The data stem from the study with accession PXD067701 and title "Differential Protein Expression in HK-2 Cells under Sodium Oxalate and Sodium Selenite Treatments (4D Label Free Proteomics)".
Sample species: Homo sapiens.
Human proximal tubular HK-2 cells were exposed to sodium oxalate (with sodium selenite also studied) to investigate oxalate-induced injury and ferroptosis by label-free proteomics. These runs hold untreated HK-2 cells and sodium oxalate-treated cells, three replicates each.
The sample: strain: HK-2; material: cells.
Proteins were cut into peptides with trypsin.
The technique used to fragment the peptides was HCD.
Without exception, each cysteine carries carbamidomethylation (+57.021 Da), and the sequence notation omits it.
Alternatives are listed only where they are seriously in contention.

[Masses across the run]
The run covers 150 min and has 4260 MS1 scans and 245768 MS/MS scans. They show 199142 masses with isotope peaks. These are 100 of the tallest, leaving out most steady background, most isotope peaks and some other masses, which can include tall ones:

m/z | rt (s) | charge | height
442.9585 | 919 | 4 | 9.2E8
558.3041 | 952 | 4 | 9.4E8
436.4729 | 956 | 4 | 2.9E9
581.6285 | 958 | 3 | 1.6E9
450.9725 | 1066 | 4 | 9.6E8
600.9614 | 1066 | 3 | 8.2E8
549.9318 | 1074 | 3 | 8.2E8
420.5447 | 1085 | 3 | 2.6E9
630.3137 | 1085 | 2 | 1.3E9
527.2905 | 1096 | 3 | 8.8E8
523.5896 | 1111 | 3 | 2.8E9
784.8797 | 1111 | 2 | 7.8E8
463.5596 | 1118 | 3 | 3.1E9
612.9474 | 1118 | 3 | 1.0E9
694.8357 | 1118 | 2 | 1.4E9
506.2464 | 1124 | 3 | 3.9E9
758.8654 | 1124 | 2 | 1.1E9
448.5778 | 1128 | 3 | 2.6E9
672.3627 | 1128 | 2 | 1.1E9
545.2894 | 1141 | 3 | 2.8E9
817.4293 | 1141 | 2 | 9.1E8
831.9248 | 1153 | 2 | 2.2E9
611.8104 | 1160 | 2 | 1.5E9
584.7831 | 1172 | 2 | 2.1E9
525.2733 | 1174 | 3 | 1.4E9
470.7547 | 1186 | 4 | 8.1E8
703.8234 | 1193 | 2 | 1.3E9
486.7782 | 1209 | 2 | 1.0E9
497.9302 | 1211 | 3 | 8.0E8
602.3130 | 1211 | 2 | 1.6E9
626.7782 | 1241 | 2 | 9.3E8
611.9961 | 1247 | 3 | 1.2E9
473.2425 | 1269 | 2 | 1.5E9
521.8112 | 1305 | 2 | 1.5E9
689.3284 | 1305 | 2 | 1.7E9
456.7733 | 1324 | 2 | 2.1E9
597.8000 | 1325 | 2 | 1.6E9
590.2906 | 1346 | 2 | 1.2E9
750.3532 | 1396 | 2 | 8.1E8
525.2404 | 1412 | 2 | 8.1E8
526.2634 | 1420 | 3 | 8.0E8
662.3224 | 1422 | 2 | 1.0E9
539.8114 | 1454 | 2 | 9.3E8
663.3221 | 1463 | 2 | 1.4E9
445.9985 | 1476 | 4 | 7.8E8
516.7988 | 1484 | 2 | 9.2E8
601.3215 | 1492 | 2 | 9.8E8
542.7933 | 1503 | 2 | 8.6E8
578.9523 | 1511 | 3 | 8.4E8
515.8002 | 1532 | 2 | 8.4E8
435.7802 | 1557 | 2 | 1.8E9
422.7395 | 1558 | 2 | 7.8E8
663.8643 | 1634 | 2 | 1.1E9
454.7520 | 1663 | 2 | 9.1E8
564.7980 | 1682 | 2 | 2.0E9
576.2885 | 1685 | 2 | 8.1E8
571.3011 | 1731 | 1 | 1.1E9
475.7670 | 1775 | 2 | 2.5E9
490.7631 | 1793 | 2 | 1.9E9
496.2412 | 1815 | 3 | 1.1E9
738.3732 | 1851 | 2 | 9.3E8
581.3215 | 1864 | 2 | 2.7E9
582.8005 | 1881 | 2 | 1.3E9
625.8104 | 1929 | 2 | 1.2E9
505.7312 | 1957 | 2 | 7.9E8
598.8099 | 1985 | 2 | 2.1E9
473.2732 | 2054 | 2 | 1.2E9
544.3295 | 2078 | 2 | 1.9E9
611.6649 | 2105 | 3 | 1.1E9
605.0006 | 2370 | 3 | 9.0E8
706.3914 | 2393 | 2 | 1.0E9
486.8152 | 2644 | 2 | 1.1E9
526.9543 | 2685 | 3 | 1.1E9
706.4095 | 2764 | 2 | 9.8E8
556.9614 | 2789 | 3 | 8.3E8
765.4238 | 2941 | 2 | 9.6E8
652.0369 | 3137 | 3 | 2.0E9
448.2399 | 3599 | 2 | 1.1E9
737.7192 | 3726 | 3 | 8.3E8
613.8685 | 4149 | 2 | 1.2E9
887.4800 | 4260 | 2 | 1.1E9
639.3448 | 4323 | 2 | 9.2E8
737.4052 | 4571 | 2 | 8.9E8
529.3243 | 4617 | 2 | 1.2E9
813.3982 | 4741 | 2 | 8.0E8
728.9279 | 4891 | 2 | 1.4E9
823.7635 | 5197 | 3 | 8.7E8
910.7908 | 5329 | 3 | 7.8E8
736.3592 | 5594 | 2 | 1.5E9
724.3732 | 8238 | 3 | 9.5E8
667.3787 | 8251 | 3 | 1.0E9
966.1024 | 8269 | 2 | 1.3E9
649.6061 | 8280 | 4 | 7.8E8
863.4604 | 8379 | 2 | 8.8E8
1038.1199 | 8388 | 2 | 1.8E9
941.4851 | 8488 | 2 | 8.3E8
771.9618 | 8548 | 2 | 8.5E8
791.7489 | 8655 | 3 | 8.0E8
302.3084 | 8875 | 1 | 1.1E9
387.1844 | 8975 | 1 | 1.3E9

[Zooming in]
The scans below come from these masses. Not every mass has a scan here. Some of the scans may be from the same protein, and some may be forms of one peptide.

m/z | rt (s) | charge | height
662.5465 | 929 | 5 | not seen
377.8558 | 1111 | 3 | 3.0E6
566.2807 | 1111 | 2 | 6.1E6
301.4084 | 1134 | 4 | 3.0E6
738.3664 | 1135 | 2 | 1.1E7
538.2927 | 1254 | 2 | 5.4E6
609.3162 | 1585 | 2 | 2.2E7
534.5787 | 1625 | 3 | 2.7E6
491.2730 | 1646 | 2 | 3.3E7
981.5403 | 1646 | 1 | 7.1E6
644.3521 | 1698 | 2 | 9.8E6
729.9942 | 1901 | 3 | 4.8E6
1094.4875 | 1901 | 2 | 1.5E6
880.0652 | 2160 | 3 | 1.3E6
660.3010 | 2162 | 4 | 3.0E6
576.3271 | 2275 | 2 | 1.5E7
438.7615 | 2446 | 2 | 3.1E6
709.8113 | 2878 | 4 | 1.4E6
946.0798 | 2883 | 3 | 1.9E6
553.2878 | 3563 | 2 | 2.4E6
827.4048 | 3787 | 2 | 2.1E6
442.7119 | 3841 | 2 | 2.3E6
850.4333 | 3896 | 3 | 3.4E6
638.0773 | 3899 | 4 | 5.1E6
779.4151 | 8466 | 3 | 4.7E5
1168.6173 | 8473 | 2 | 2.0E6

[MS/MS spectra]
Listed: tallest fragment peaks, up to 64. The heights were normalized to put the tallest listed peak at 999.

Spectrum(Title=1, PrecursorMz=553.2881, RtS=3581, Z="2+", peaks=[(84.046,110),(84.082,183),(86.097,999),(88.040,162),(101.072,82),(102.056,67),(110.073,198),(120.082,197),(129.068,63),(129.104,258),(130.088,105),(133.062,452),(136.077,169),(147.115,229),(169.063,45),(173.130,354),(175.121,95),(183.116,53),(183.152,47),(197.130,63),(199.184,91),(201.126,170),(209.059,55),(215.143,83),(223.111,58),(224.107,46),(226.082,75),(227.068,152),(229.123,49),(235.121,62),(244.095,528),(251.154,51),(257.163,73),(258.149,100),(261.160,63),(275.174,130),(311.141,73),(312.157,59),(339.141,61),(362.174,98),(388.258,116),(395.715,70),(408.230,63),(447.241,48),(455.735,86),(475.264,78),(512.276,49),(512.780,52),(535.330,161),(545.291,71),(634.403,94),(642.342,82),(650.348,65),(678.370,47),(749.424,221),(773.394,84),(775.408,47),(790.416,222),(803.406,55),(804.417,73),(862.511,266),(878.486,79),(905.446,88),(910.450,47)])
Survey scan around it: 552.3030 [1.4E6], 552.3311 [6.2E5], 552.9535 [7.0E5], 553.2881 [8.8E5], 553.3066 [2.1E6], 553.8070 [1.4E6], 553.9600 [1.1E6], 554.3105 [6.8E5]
Leading candidate: TVDPEELFR
Confidence in the match: very weak
Peak annotations: y1 +R at 175.121; y6 at 790.416; y6++ at 395.715; y7 +D at 905.446; b2 +TV at 201.126; y6-NH3 at 773.394; b2-H2O at 183.116; a2 at 173.130; internal-VDP at 312.157; Imm-E-H2O at 84.046; Imm-L/I at 86.097; Imm-D at 88.040; Imm-E at 102.056; Imm-F at 120.082

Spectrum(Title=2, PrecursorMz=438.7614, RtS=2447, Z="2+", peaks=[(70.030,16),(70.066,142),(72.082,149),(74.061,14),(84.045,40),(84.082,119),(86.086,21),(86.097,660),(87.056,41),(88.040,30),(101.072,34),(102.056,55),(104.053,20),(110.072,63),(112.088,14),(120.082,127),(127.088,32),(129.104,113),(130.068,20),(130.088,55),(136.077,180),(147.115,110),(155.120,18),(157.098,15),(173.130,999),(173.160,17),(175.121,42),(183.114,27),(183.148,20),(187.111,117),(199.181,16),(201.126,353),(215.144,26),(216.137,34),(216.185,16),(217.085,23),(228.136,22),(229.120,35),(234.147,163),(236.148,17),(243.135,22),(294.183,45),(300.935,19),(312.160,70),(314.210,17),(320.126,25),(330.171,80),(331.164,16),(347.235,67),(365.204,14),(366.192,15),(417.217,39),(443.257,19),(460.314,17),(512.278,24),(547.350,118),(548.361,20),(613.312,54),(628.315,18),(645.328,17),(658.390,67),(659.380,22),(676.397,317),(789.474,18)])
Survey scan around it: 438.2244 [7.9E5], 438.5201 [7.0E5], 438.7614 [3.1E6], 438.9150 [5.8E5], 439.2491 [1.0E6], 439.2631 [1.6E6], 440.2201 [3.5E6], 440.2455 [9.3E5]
Leading candidate: SLESLLSK
Confidence in the match: very strong
Peak annotations: y1 +K at 147.115; y2 +S at 234.147; y3 +L at 347.235; y4 +L at 460.314; y5 +S at 547.350; y6 +E at 676.397; y7 +L at 789.474; b2 +SL at 201.126; b3 +E at 330.171; y1-H2O at 129.104; y1-NH3 at 130.088; y2-H2O at 216.137; y6-H2O at 658.390; y6-NH3 at 659.380; b2-H2O at 183.114; b3-H2O at 312.160; b5-H2O at 512.278; a2 at 173.130; internal-ES at 217.085; internal-LE at 243.135; internal-SLL at 314.210; internal-LESL at 443.257; Imm-E-H2O at 84.045; Imm-K-NH3 at 84.082; Imm-L/I at 86.097; Imm-E at 102.056

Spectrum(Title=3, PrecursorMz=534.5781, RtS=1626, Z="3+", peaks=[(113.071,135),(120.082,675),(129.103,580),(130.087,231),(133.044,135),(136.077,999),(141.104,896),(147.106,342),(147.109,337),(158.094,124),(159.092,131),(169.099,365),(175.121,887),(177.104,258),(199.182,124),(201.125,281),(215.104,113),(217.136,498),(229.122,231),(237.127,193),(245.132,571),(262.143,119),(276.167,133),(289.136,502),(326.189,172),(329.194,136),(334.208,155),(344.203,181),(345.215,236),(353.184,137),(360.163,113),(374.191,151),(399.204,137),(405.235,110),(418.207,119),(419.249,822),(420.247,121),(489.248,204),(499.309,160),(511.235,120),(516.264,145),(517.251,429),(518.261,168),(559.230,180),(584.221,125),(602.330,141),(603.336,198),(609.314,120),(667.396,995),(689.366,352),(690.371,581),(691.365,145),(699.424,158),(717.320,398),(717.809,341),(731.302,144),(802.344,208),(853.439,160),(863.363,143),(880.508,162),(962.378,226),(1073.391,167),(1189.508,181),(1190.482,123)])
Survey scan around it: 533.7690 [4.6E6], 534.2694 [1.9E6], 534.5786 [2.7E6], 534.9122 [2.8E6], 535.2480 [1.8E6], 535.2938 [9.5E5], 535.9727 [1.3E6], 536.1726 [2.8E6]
Leading candidate: APPFVQCGWCHDK
Confidence in the match: strong
Peak annotations: y2 +DK at 262.143; y3 +H at 399.204; y6 +GWC at 802.344; y7 +C at 962.378; y9 +VQ at 1189.508; y11++ +PF at 717.320; b2 +AP at 169.099; y1-H2O at 129.103; y1-NH3 at 130.087; a2 at 141.104; internal-PFV at 344.203; Imm-F at 120.082; Imm-C(cam) at 133.044; Imm-W at 159.092

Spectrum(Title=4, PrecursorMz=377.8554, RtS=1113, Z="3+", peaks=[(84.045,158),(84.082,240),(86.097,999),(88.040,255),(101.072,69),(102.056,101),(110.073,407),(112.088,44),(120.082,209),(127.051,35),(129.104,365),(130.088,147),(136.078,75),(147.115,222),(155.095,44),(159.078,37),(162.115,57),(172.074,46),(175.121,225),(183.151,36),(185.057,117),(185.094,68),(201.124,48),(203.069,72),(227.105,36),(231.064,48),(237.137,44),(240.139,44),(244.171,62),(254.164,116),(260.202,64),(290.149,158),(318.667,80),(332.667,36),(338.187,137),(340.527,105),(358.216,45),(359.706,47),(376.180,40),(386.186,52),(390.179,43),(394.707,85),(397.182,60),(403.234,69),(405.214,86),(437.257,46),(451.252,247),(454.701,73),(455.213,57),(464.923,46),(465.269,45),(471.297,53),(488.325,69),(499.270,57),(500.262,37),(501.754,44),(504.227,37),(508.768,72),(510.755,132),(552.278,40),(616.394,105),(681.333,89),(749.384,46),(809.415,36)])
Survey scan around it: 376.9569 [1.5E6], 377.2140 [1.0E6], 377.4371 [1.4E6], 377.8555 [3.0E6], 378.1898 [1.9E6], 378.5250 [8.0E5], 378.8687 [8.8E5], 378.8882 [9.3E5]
Leading candidate: DDLRNDLDR
Confidence in the match: very strong
Peak annotations: y1 +R at 175.121; y2 +D at 290.149; y3 +L at 403.234; y6++ +RND at 394.707; y7++ +L at 451.252; y8++ +D at 508.768; b2 +DD at 231.064; a1 at 88.040; a2 at 203.069; internal-RND at 386.186; internal-DLRN at 499.270; Imm-L/I at 86.097; Imm-R-NH3 at 112.088

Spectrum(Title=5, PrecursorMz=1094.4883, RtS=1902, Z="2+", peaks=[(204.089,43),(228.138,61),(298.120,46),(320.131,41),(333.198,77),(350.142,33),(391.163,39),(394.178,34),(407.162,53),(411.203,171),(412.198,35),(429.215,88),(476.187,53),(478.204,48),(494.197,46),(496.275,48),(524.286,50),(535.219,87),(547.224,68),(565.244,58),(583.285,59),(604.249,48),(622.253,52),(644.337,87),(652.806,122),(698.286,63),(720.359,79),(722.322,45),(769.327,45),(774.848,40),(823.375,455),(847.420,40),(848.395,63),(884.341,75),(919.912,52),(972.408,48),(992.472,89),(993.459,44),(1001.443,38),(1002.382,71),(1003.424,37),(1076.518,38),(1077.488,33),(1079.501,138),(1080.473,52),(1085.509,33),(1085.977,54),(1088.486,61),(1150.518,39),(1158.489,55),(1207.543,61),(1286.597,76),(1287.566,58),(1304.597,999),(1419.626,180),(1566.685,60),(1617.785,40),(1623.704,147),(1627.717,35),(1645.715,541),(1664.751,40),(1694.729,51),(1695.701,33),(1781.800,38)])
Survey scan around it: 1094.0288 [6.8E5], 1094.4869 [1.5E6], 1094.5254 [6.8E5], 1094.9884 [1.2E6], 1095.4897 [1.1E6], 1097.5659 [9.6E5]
Leading candidate: DAYGSAGFDPGASGSQHSYWK
Confidence in the match: very strong
Peak annotations: y2 +WK at 333.198; y4 +SY at 583.285; y5 +H at 720.359; y6 +Q at 848.395; y8 +GS at 992.472; y9 +S at 1079.501; y10 +A at 1150.518; y11 +G at 1207.543; y12 +P at 1304.597; y12++ at 652.806; y13 +D at 1419.626; y14 +F at 1566.685; y15 +G at 1623.704; y16 +A at 1694.729; y17 +S at 1781.800; y18++ +G at 919.912; y19++ +Y at 1001.443; b3 +DAY at 350.142; b4 +G at 407.162; b5 +S at 494.197; b7 +AG at 622.253; b8 +F at 769.327; b9 +D at 884.341; y12-H2O at 1286.597; y12-NH3 at 1287.566; y14-H2O++ at 774.848; b5-H2O at 476.187; b6-H2O at 547.224; p-NH3++ at 1085.977; internal-AGFD at 391.163

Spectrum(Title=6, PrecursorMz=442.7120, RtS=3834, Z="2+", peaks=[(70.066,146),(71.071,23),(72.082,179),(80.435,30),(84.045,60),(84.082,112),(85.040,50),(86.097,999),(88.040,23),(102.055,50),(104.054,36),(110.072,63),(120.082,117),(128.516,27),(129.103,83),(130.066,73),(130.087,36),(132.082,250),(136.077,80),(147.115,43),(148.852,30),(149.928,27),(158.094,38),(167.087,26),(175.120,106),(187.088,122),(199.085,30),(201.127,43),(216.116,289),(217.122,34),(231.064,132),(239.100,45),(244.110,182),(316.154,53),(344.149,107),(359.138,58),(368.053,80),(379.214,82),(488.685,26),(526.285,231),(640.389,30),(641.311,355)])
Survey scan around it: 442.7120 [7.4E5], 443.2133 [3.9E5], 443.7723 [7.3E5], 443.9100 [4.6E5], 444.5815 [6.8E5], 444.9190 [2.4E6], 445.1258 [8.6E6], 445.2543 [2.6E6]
Leading candidate: GWDFGFR
Confidence in the match: strong
Peak annotations: y1 +R at 175.120; y3 +GF at 379.214; y4 +F at 526.285; y5 +D at 641.311; b2 +GW at 244.110; b3 +D at 359.138; y1-NH3 at 158.094; a2 at 216.116; Imm-D at 88.040; Imm-F at 120.082

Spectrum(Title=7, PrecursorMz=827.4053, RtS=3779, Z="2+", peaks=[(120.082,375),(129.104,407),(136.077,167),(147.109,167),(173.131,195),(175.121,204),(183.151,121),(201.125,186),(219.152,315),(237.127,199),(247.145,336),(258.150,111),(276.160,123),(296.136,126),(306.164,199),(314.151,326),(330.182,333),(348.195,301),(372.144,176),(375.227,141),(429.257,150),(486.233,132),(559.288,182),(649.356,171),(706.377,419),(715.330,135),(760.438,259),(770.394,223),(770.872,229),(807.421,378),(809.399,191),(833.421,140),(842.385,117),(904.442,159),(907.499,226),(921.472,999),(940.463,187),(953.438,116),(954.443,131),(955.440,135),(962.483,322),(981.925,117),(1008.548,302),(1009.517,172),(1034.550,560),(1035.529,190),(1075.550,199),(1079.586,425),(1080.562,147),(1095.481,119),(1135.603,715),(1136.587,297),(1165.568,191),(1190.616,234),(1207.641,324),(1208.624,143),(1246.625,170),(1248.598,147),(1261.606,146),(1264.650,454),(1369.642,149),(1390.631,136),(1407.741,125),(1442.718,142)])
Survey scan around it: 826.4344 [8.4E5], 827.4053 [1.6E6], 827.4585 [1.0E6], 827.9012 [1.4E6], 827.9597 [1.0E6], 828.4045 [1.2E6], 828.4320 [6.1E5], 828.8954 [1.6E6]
Leading candidate: GGSGMETINTGPFVMR
Confidence in the match: very strong
Peak annotations: y1 +R at 175.121; y2 +M at 306.164; y5 +PFV at 649.356; y6 +G at 706.377; y7 +T at 807.421; y8 +N at 921.472; y9 +I at 1034.550; y10 +T at 1135.603; y11 +E at 1264.650; y8-NH3 at 904.442; y11-H2O at 1246.625; Imm-F at 120.082

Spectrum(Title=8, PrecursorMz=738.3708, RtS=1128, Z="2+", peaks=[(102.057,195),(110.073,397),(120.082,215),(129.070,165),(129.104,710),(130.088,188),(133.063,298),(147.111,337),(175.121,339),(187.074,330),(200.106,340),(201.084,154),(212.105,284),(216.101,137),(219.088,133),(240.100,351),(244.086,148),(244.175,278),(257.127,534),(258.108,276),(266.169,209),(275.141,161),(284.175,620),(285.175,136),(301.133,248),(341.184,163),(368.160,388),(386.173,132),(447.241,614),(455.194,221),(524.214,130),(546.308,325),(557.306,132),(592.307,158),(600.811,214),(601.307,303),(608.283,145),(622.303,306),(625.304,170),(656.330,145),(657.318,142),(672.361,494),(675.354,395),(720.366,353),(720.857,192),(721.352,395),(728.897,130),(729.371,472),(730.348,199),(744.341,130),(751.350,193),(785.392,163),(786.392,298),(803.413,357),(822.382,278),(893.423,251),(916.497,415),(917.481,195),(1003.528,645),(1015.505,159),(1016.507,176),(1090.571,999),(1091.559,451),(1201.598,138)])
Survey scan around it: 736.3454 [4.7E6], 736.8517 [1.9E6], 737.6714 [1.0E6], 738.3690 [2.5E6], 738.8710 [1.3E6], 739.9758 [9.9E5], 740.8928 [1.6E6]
Leading candidate: EGAQSSLQEVYHK
Confidence in the match: very strong
Peak annotations: y1 +K at 147.111; y2 +H at 284.175; y3 +Y at 447.241; y4 +V at 546.308; y5 +E at 675.354; y6 +Q at 803.413; y7 +L at 916.497; y8 +S at 1003.528; y9 +S at 1090.571; b2 +EG at 187.074; b3 +A at 258.108; b4 +Q at 386.173; y1-H2O at 129.104; y1-NH3 at 130.088; y6-H2O at 785.392; y6-NH3 at 786.392; y10-NH3 at 1201.598; y10-H2O++ at 600.811; y10-NH3++ at 601.307; b3-H2O at 240.100; b4-H2O at 368.160; b5-H2O at 455.194; a1 at 102.057; p-H2O++ at 729.371; internal-AQ at 200.106; internal-QS at 216.101; internal-GAQ at 257.127; internal-YH at 301.133; Imm-H at 110.073

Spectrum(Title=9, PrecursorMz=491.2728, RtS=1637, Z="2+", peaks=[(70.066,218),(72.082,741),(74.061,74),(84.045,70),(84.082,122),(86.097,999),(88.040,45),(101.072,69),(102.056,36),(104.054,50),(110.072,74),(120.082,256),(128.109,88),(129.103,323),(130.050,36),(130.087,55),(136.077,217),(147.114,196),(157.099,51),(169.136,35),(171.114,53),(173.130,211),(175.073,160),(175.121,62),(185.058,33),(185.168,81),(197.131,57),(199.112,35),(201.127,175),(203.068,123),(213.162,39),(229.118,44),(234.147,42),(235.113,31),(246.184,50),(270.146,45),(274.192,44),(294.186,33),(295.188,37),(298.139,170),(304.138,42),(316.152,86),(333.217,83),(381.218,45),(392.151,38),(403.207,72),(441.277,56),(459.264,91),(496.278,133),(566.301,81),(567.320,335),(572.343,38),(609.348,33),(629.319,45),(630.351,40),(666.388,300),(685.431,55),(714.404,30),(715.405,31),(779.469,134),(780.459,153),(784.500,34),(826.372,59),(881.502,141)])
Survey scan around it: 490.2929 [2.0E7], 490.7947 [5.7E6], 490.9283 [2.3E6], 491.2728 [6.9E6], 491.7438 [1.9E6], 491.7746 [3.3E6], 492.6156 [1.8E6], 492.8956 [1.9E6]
Leading candidate: DSLVAYSVK
Confidence in the match: very strong
Peak annotations: y1 +K at 147.114; y2 +V at 246.184; y3 +S at 333.217; y4 +Y at 496.278; y5 +A at 567.320; y6 +V at 666.388; y7 +L at 779.469; b2 +DS at 203.068; b3 +L at 316.152; y1-H2O at 129.103; y1-NH3 at 130.087; b2-H2O at 185.058; b3-H2O at 298.139; a1 at 88.040; a2 at 175.073; internal-VA at 171.114; internal-SL-CO at 173.130; internal-LV-CO at 185.168; internal-SL at 201.127; internal-LV at 213.162; Imm-V at 72.082; Imm-K-NH3 at 84.082; Imm-L/I at 86.097; Imm-Y at 136.077

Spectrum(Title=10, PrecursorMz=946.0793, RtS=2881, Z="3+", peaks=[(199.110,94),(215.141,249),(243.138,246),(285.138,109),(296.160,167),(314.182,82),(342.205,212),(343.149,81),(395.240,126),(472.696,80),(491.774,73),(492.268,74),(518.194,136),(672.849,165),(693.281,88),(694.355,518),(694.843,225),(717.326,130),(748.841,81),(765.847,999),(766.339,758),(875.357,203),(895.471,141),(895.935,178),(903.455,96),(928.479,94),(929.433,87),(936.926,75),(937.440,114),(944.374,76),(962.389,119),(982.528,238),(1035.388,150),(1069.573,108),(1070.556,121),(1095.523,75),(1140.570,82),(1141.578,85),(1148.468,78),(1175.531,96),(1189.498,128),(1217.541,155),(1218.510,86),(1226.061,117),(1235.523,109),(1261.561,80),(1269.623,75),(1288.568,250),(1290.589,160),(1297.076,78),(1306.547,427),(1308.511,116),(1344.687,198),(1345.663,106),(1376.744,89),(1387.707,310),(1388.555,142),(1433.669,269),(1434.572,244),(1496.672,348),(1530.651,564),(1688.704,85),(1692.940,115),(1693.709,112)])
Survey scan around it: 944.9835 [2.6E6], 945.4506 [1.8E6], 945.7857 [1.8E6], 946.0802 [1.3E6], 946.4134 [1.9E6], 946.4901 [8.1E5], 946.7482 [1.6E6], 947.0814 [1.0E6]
Relative to scan 3, this peptide measures about 1234.50 Da heavier. The peaks in common include that scan's y7, y9 and y11++.
Leading candidate: HFQSCSQCLSAPPFVQCGWCHDK
Confidence in the match: strong
Peak annotations: y7 at 962.389; y9 +VQ at 1189.498; y11++ +PF at 717.326; y12 +P at 1530.651; y12++ at 765.847; b2 +HF at 285.138; b7 at 875.357; b8 +C at 1035.388; b8++ at 518.194; b9 +L at 1148.468; b10 +S at 1235.523; b11 +A at 1306.547; y7-H2O at 944.374; b12-H2O++ at 693.281; b16-NH3++ at 929.433

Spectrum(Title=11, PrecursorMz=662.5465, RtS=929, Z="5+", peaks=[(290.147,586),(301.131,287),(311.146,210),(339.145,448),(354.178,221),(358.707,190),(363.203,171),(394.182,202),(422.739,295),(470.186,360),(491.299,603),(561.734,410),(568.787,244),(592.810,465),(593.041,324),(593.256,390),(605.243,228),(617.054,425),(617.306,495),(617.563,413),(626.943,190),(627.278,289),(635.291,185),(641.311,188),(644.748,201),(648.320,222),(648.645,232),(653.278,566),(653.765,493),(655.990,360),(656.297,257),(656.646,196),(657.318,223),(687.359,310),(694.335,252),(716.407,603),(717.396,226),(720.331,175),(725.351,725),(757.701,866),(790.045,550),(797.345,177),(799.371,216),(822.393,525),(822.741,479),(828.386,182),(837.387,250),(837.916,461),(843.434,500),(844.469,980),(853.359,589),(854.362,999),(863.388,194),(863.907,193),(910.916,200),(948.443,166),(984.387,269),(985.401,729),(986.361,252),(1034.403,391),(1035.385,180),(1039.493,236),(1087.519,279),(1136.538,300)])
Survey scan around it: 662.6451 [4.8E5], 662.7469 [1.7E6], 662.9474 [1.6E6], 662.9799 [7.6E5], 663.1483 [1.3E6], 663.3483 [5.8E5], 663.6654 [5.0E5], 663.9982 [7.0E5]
Leading candidate: KPPPAPQQPPPPPAPHPQQHPQQHPQNQAH
Confidence in the match: strong
Peak annotations: y6 at 694.335; y9 +QQH at 1087.519; y12++ +QHP at 725.351; y20+++ at 757.701; y21+++ +P at 790.045; y22+++ +P at 822.393; b5 at 491.299; b7 +PQ at 716.407; b7++ at 358.707; b8 +Q at 844.469; b8++ at 422.739; internal-PQQ at 354.178; internal-PPPA at 363.203; internal-QQH at 394.182

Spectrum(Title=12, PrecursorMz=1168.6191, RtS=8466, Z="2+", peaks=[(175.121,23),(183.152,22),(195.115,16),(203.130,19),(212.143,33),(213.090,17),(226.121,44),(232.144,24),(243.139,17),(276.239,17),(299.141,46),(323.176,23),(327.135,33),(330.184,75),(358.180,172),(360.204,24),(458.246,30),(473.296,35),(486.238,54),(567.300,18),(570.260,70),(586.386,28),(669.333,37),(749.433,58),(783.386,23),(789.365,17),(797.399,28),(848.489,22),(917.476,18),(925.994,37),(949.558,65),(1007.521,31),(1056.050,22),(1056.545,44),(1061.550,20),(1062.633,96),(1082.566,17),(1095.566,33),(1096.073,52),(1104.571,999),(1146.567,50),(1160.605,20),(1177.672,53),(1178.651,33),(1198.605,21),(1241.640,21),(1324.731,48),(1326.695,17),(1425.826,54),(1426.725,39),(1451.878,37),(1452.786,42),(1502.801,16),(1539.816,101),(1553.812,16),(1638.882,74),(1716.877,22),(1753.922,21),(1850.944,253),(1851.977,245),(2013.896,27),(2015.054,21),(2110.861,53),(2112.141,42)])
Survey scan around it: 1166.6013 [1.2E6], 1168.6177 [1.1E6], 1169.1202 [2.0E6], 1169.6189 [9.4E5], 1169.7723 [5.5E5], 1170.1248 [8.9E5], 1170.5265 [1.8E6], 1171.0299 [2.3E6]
Leading candidate: GAPPYPDVNTFDITVYLLQGR
Confidence in the match: very strong
Peak annotations: y1 +R at 175.121; y2 +G at 232.144; y3 +Q at 360.204; y6 +YLL at 749.433; y7 +V at 848.489; y8 +T at 949.558; y9 +I at 1062.633; y10 +D at 1177.672; y11 +F at 1324.731; y13 +NT at 1539.816; y14 +V at 1638.882; y15 +D at 1753.922; y16 +P at 1850.944; y16++ at 925.994; y17++ +Y at 1007.521; y18++ +P at 1056.050; y19++ +P at 1104.571; b3 +GAP at 226.121; b4 +P at 323.176; b5 +Y at 486.238; b8 +PDV at 797.399; y16-NH3++ at 917.476; y19-H2O++ at 1095.566; y19-NH3++ at 1096.073; a5 at 458.246; internal-PP at 195.115; internal-PD at 213.090; internal-PPY at 358.180; internal-PPYPD at 570.260; y18++ isotope at 1056.545

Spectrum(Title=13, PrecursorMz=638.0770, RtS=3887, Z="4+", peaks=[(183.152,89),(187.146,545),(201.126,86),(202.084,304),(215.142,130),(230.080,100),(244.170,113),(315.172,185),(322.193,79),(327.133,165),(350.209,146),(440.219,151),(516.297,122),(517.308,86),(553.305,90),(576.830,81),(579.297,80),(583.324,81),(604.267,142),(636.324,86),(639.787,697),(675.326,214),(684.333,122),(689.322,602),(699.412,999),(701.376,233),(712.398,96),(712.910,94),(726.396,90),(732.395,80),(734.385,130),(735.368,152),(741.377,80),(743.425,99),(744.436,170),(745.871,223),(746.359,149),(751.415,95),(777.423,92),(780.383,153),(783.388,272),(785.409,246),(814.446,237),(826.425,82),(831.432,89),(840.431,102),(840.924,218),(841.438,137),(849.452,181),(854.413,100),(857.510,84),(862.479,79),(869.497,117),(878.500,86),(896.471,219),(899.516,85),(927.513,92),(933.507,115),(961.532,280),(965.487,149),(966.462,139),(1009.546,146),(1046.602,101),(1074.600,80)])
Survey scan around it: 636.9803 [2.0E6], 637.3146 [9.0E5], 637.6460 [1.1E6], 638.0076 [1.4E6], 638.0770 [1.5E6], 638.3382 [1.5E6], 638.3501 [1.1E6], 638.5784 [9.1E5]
Leading candidate: SCENIHLHSEAVLCTVPNDLLK
Confidence in the match: strong
Peak annotations: y3++ +LLK at 187.146; y6 +PND at 699.412; y6++ at 350.209; b10++ at 604.267; b11++ +A at 639.787; b12++ +V at 689.322; b13++ +L at 745.871; y16-NH3++ at 896.471; internal-PND at 327.133; internal-PNDL at 440.219; internal-PNDLL at 553.305

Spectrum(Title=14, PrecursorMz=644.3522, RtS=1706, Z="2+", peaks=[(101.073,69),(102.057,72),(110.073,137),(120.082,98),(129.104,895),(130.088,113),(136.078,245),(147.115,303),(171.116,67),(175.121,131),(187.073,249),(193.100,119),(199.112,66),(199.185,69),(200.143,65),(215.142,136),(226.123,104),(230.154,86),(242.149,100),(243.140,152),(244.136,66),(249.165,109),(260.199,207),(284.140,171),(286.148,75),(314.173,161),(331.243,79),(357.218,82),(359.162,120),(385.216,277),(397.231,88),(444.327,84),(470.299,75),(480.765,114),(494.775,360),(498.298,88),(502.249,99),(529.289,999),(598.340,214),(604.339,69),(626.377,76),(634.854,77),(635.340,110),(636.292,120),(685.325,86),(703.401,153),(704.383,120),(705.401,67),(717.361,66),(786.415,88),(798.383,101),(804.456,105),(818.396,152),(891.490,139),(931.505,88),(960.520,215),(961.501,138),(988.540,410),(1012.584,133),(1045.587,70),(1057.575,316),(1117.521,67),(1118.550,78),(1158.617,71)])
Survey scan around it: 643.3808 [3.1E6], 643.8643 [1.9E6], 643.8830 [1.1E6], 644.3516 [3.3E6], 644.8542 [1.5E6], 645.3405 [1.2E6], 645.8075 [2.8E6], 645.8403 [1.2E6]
Leading candidate: GELPSTVESLQK
Confidence in the match: very strong
Peak annotations: y1 +K at 147.115; y5 at 604.339; y6 +V at 703.401; y7 +T at 804.456; y8 +S at 891.490; y9 +P at 988.540; y9++ at 494.775; b2 +GE at 187.073; y1-H2O at 129.104; y1-NH3 at 130.088; p-H2O++ at 635.340; internal-PSTV at 385.216; Imm-Q at 101.073; Imm-E at 102.057

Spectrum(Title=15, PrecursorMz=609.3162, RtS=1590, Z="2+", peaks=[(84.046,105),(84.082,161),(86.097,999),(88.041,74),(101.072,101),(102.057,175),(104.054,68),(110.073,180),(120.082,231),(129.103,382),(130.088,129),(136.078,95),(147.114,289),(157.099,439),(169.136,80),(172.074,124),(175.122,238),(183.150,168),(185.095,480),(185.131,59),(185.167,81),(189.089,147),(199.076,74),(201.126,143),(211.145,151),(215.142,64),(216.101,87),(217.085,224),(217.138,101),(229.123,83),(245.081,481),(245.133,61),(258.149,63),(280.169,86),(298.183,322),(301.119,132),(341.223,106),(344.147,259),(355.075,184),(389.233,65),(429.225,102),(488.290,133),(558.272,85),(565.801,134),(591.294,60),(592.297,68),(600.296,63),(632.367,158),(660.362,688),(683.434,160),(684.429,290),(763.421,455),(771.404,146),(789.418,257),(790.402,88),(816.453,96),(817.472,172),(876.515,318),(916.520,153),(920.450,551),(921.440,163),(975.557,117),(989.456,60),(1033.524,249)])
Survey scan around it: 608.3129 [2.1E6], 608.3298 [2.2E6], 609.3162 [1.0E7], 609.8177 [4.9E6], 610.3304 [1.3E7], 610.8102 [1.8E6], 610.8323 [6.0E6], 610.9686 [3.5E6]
Leading candidate: SPLMEPSSIEK
Confidence in the match: very strong
Peak annotations: y1 +K at 147.114; y3 +IE at 389.233; y6 +PSS at 660.362; y7 +E at 789.418; y8 +M at 920.450; y9 +L at 1033.524; y10++ +P at 565.801; b2 +SP at 185.095; b3 +L at 298.183; b4 +M at 429.225; b5 +E at 558.272; y1-H2O at 129.103; y1-NH3 at 130.088; y2-H2O at 258.149; y7-H2O at 771.404; b3-H2O at 280.169; a2 at 157.099; p-H2O++ at 600.296; Imm-E-H2O at 84.046; Imm-K-NH3 at 84.082; Imm-L/I at 86.097; Imm-E at 102.057; Imm-M at 104.054

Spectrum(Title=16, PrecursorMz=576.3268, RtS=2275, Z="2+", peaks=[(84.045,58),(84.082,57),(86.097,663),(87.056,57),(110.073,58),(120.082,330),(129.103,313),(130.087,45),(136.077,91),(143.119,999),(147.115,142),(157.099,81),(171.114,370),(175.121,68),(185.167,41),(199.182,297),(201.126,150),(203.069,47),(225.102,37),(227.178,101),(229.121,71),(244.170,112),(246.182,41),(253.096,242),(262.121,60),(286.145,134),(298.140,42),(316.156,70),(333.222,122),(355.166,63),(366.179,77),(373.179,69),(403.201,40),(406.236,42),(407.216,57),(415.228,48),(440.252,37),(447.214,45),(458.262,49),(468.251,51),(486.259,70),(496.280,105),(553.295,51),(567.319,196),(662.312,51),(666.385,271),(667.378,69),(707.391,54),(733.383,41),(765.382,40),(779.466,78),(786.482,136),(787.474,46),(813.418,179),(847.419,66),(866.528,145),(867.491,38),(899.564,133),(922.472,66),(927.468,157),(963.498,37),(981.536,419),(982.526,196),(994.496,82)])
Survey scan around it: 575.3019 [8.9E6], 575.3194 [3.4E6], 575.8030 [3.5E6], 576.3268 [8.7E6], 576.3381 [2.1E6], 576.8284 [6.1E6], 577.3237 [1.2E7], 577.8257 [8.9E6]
Relative to scan 9, this peptide measures about 170.11 Da heavier. Shared peaks include scan 9's y1, y2, y3, y4, y5, y6 and y7. Shifted by that mass: scan 9's b2 to 373.179 (b4 here), b3 to 486.259 (b5 here).
Leading candidate: AVDSLVAYSVK
Confidence in the match: very strong
Peak annotations: y1 +K at 147.115; y2 +V at 246.182; y3 +S at 333.222; y4 +Y at 496.280; y5 +A at 567.319; y6 +V at 666.385; y7 +L at 779.466; y9 +DS at 981.536; b2 +AV at 171.114; b3 +D at 286.145; b4 +S at 373.179; b5 +L at 486.259; y1-H2O at 129.103; y1-NH3 at 130.087; b4-H2O at 355.166; b5-H2O at 468.251; a2 at 143.119; a5 at 458.262; internal-SL at 201.126; internal-DS at 203.069; Imm-K-NH3 at 84.082; Imm-L/I at 86.097; Imm-Y at 136.077

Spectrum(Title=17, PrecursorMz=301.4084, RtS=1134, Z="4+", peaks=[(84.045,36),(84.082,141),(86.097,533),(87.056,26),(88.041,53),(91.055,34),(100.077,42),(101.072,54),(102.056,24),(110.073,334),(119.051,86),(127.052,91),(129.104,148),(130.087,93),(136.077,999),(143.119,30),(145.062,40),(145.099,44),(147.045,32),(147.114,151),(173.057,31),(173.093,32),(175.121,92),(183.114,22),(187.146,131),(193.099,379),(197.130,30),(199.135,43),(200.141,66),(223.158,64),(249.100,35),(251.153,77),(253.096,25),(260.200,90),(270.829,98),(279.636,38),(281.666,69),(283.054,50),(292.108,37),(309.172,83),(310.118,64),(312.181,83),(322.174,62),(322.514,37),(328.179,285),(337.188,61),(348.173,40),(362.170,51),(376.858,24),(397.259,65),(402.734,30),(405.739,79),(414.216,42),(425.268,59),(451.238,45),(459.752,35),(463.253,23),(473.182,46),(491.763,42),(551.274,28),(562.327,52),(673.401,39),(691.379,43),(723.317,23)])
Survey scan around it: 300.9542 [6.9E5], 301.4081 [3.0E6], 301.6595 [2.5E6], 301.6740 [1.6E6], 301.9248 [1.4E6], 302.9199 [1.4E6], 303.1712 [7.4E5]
Leading candidate: GYGDHYIHIK
Confidence in the match: very strong
Peak annotations: y1 +K at 147.114; y2 +I at 260.200; y3 +H at 397.259; y3++ at 199.135; y6++ +HYI at 405.739; y6+++ at 270.829; y7++ +D at 463.253; y7+++ at 309.172; y8++ +G at 491.763; y8+++ at 328.179; y1-H2O at 129.104; y1-NH3 at 130.087; a2 at 193.099; internal-GD-CO at 145.062; internal-GD at 173.057; internal-IH-CO at 223.158; internal-IH at 251.153; internal-DH at 253.096; internal-GDH at 310.118; internal-HYI at 414.216; internal-YGDH at 473.182; Imm-K-NH3 at 84.082; Imm-L/I at 86.097; Imm-D at 88.041; Imm-H at 110.073; Imm-Y at 136.077

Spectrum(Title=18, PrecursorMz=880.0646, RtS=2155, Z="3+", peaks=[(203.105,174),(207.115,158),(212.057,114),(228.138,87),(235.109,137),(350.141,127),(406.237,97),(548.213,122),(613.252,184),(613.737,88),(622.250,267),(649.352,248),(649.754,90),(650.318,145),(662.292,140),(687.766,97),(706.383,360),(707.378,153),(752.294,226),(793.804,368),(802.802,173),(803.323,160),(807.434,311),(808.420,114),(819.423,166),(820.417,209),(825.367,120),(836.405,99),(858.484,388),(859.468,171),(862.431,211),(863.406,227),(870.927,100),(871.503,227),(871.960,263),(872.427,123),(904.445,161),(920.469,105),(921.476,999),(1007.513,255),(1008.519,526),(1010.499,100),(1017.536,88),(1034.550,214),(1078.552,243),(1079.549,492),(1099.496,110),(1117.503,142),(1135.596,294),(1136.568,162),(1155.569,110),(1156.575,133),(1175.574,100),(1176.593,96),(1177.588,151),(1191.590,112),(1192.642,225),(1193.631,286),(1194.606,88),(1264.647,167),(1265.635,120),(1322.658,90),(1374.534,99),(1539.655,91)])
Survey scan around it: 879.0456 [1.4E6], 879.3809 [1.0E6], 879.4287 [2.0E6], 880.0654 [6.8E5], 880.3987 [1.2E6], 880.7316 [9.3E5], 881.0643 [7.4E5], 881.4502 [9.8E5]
Compared with scan 7, the neutral mass is about 984.38 Da heavier. Shared peaks include scan 7's y5, y6, y7, y8, y9, y10 and y11.
Leading candidate: VQHCHYCGGSGMETINTGPFVMR
Confidence in the match: strong
Peak annotations: y5 at 649.352; y6 +G at 706.383; y7 +T at 807.434; y8 +N at 921.476; y9 +I at 1034.550; y10 +T at 1135.596; y11 +E at 1264.647; b2 +VQ at 228.138; b5 +HCH at 662.292; b6 +Y at 825.367; b11++ at 622.250; b12 +M at 1374.534; b12++ at 687.766; b13++ +E at 752.294; b14++ +T at 802.802; b20++ at 1117.503; y8-NH3 at 904.445; y9-NH3 at 1017.536; b11-H2O++ at 613.252; b11-NH3++ at 613.737; b14-H2O++ at 793.804

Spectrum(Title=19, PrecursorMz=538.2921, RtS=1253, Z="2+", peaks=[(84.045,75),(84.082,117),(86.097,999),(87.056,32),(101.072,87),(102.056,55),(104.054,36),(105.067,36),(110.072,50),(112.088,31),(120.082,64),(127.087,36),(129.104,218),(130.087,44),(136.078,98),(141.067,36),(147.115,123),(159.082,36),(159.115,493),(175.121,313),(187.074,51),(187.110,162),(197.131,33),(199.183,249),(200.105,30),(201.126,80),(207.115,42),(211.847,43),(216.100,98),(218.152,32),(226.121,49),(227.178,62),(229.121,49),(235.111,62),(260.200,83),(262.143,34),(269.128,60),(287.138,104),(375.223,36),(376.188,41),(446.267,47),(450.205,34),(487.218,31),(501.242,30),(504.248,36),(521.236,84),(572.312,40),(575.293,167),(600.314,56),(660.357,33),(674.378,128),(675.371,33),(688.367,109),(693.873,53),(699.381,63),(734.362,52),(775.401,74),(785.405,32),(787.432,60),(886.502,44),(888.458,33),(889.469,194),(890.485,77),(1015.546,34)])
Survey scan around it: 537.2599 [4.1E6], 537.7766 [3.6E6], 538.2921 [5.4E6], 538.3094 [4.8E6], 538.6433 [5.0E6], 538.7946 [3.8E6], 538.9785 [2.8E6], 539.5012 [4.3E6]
Leading candidate: SVSQVEADLK
Confidence in the match: very strong
Peak annotations: y1 +K at 147.115; y2 +L at 260.200; y3 +D at 375.223; y4 +A at 446.267; y6 +VE at 674.378; y8 +SQ at 889.469; b2 +SV at 187.110; y1-H2O at 129.104; y1-NH3 at 130.087; y7-NH3 at 785.405; a2 at 159.115; internal-AD at 187.074; internal-VE-CO at 201.126; internal-SQ at 216.100; internal-VE at 229.121; Imm-E-H2O at 84.045; Imm-K-NH3 at 84.082; Imm-L/I at 86.097; Imm-Q at 101.072; Imm-E at 102.056

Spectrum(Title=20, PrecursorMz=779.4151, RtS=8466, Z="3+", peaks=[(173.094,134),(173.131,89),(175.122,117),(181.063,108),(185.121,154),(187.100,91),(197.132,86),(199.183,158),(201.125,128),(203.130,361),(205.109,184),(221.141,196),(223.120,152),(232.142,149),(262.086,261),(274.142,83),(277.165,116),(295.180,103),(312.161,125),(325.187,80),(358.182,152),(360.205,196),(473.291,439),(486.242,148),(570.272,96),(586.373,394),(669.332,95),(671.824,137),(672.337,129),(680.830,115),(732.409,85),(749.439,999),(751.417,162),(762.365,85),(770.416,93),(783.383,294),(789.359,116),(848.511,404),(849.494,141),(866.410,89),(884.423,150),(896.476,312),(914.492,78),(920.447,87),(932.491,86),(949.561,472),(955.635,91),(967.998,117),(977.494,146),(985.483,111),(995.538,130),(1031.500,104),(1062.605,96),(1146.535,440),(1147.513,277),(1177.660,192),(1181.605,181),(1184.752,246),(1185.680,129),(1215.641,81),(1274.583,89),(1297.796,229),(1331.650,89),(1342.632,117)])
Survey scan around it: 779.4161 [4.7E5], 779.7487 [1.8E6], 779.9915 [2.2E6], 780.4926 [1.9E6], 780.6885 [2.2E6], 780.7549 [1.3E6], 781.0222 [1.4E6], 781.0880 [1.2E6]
The same neutral mass as scan 12, in a different charge state and at about the same time. Shared peaks include that scan's b5, y1, y2, y3, y6, y8 and y10.
Leading candidate: GAPPYPDVNTFDITVYLLQGR
Confidence in the match: very strong
Peak annotations: y1 +R at 175.122; y2 +G at 232.142; y3 +Q at 360.205; y4 +L at 473.291; y5 +L at 586.373; y6 +Y at 749.439; y7 +V at 848.511; y8 +T at 949.561; y10 +DI at 1177.660; y13++ +NTF at 770.416; b5 at 486.242; b12 at 1274.583; y6-NH3 at 732.409; internal-PDV at 312.161; internal-PPY at 358.182; internal-PPYPDV at 669.332

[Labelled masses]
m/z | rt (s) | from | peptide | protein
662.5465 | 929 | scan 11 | KPPPAPQQPPPPPAPHPQQHPQQHPQNQAH | CKAP4
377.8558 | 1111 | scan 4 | DDLRNDLDR | CKAP4
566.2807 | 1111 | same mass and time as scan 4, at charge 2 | DDLRNDLDR | CKAP4
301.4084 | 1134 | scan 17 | GYGDHYIHIK | DNAJA3
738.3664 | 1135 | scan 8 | EGAQSSLQEVYHK | PSMA5
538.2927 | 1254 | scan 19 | SVSQVEADLK | CKAP4
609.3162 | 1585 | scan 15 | SPLMEPSSIEK | PSMA5
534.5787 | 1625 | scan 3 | APPFVQCGWCHDK | MET
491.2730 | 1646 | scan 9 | DSLVAYSVK | CKAP4
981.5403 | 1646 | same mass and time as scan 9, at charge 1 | DSLVAYSVK | CKAP4
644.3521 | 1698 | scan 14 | GELPSTVESLQK | CKAP4
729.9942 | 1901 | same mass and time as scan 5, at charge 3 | DAYGSAGFDPGASGSQHSYWK | DNAJA3
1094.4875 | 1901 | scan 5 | DAYGSAGFDPGASGSQHSYWK | DNAJA3
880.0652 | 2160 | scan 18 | VQHCHYCGGSGMETINTGPFVMR | DNAJA3
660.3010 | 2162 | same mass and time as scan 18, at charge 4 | VQHCHYCGGSGMETINTGPFVMR | DNAJA3
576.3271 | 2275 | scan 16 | AVDSLVAYSVK | CKAP4
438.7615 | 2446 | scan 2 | SLESLLSK | CKAP4 (or a close relative)
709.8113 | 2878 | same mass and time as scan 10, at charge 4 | HFQSCSQCLSAPPFVQCGWCHDK | MET
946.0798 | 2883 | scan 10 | HFQSCSQCLSAPPFVQCGWCHDK | MET
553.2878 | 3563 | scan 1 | TVDPEELFR (only a guess) | DNAJA3, if the peptide is right
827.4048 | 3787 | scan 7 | GGSGMETINTGPFVMR | DNAJA3
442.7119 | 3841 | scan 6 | GWDFGFR | MET
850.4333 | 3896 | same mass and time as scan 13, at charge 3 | SCENIHLHSEAVLCTVPNDLLK | MET
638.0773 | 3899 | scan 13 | SCENIHLHSEAVLCTVPNDLLK | MET
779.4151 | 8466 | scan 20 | GAPPYPDVNTFDITVYLLQGR | MET
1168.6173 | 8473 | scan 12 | GAPPYPDVNTFDITVYLLQGR | MET

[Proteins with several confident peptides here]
- Scans 2, 4, 9, 11, 14, 16 and 19: 7 peptides of Cytoskeleton-associated protein 4 (CKAP4, Q07065). These scans cover residues 35-64, 433-440, 494-505, 542-551, 556-566 and 582-590 of its 602 residues. 1 of the peptides could also come from a close relative.
- Scans 3, 6, 10, 12, 13 and 20: 5 peptides of Hepatocyte growth factor receptor (MET, P08581). These scans cover residues 522-544, 585-591, 881-902 and 1280-1300 of its 1390 residues.
- Scans 5, 7, 17 and 18: 4 peptides of DnaJ homolog subfamily A member 3, mitochondrial (DNAJA3, Q96EY1). These scans cover residues 155-175, 250-272 and 400-409 of its 480 residues. Scan 1 may belong here too.
- Scans 8 and 15: 2 peptides of Proteasome subunit alpha type-5 (PSMA5, P28066). These scans cover residues 56-66 and 175-187 of its 241 residues.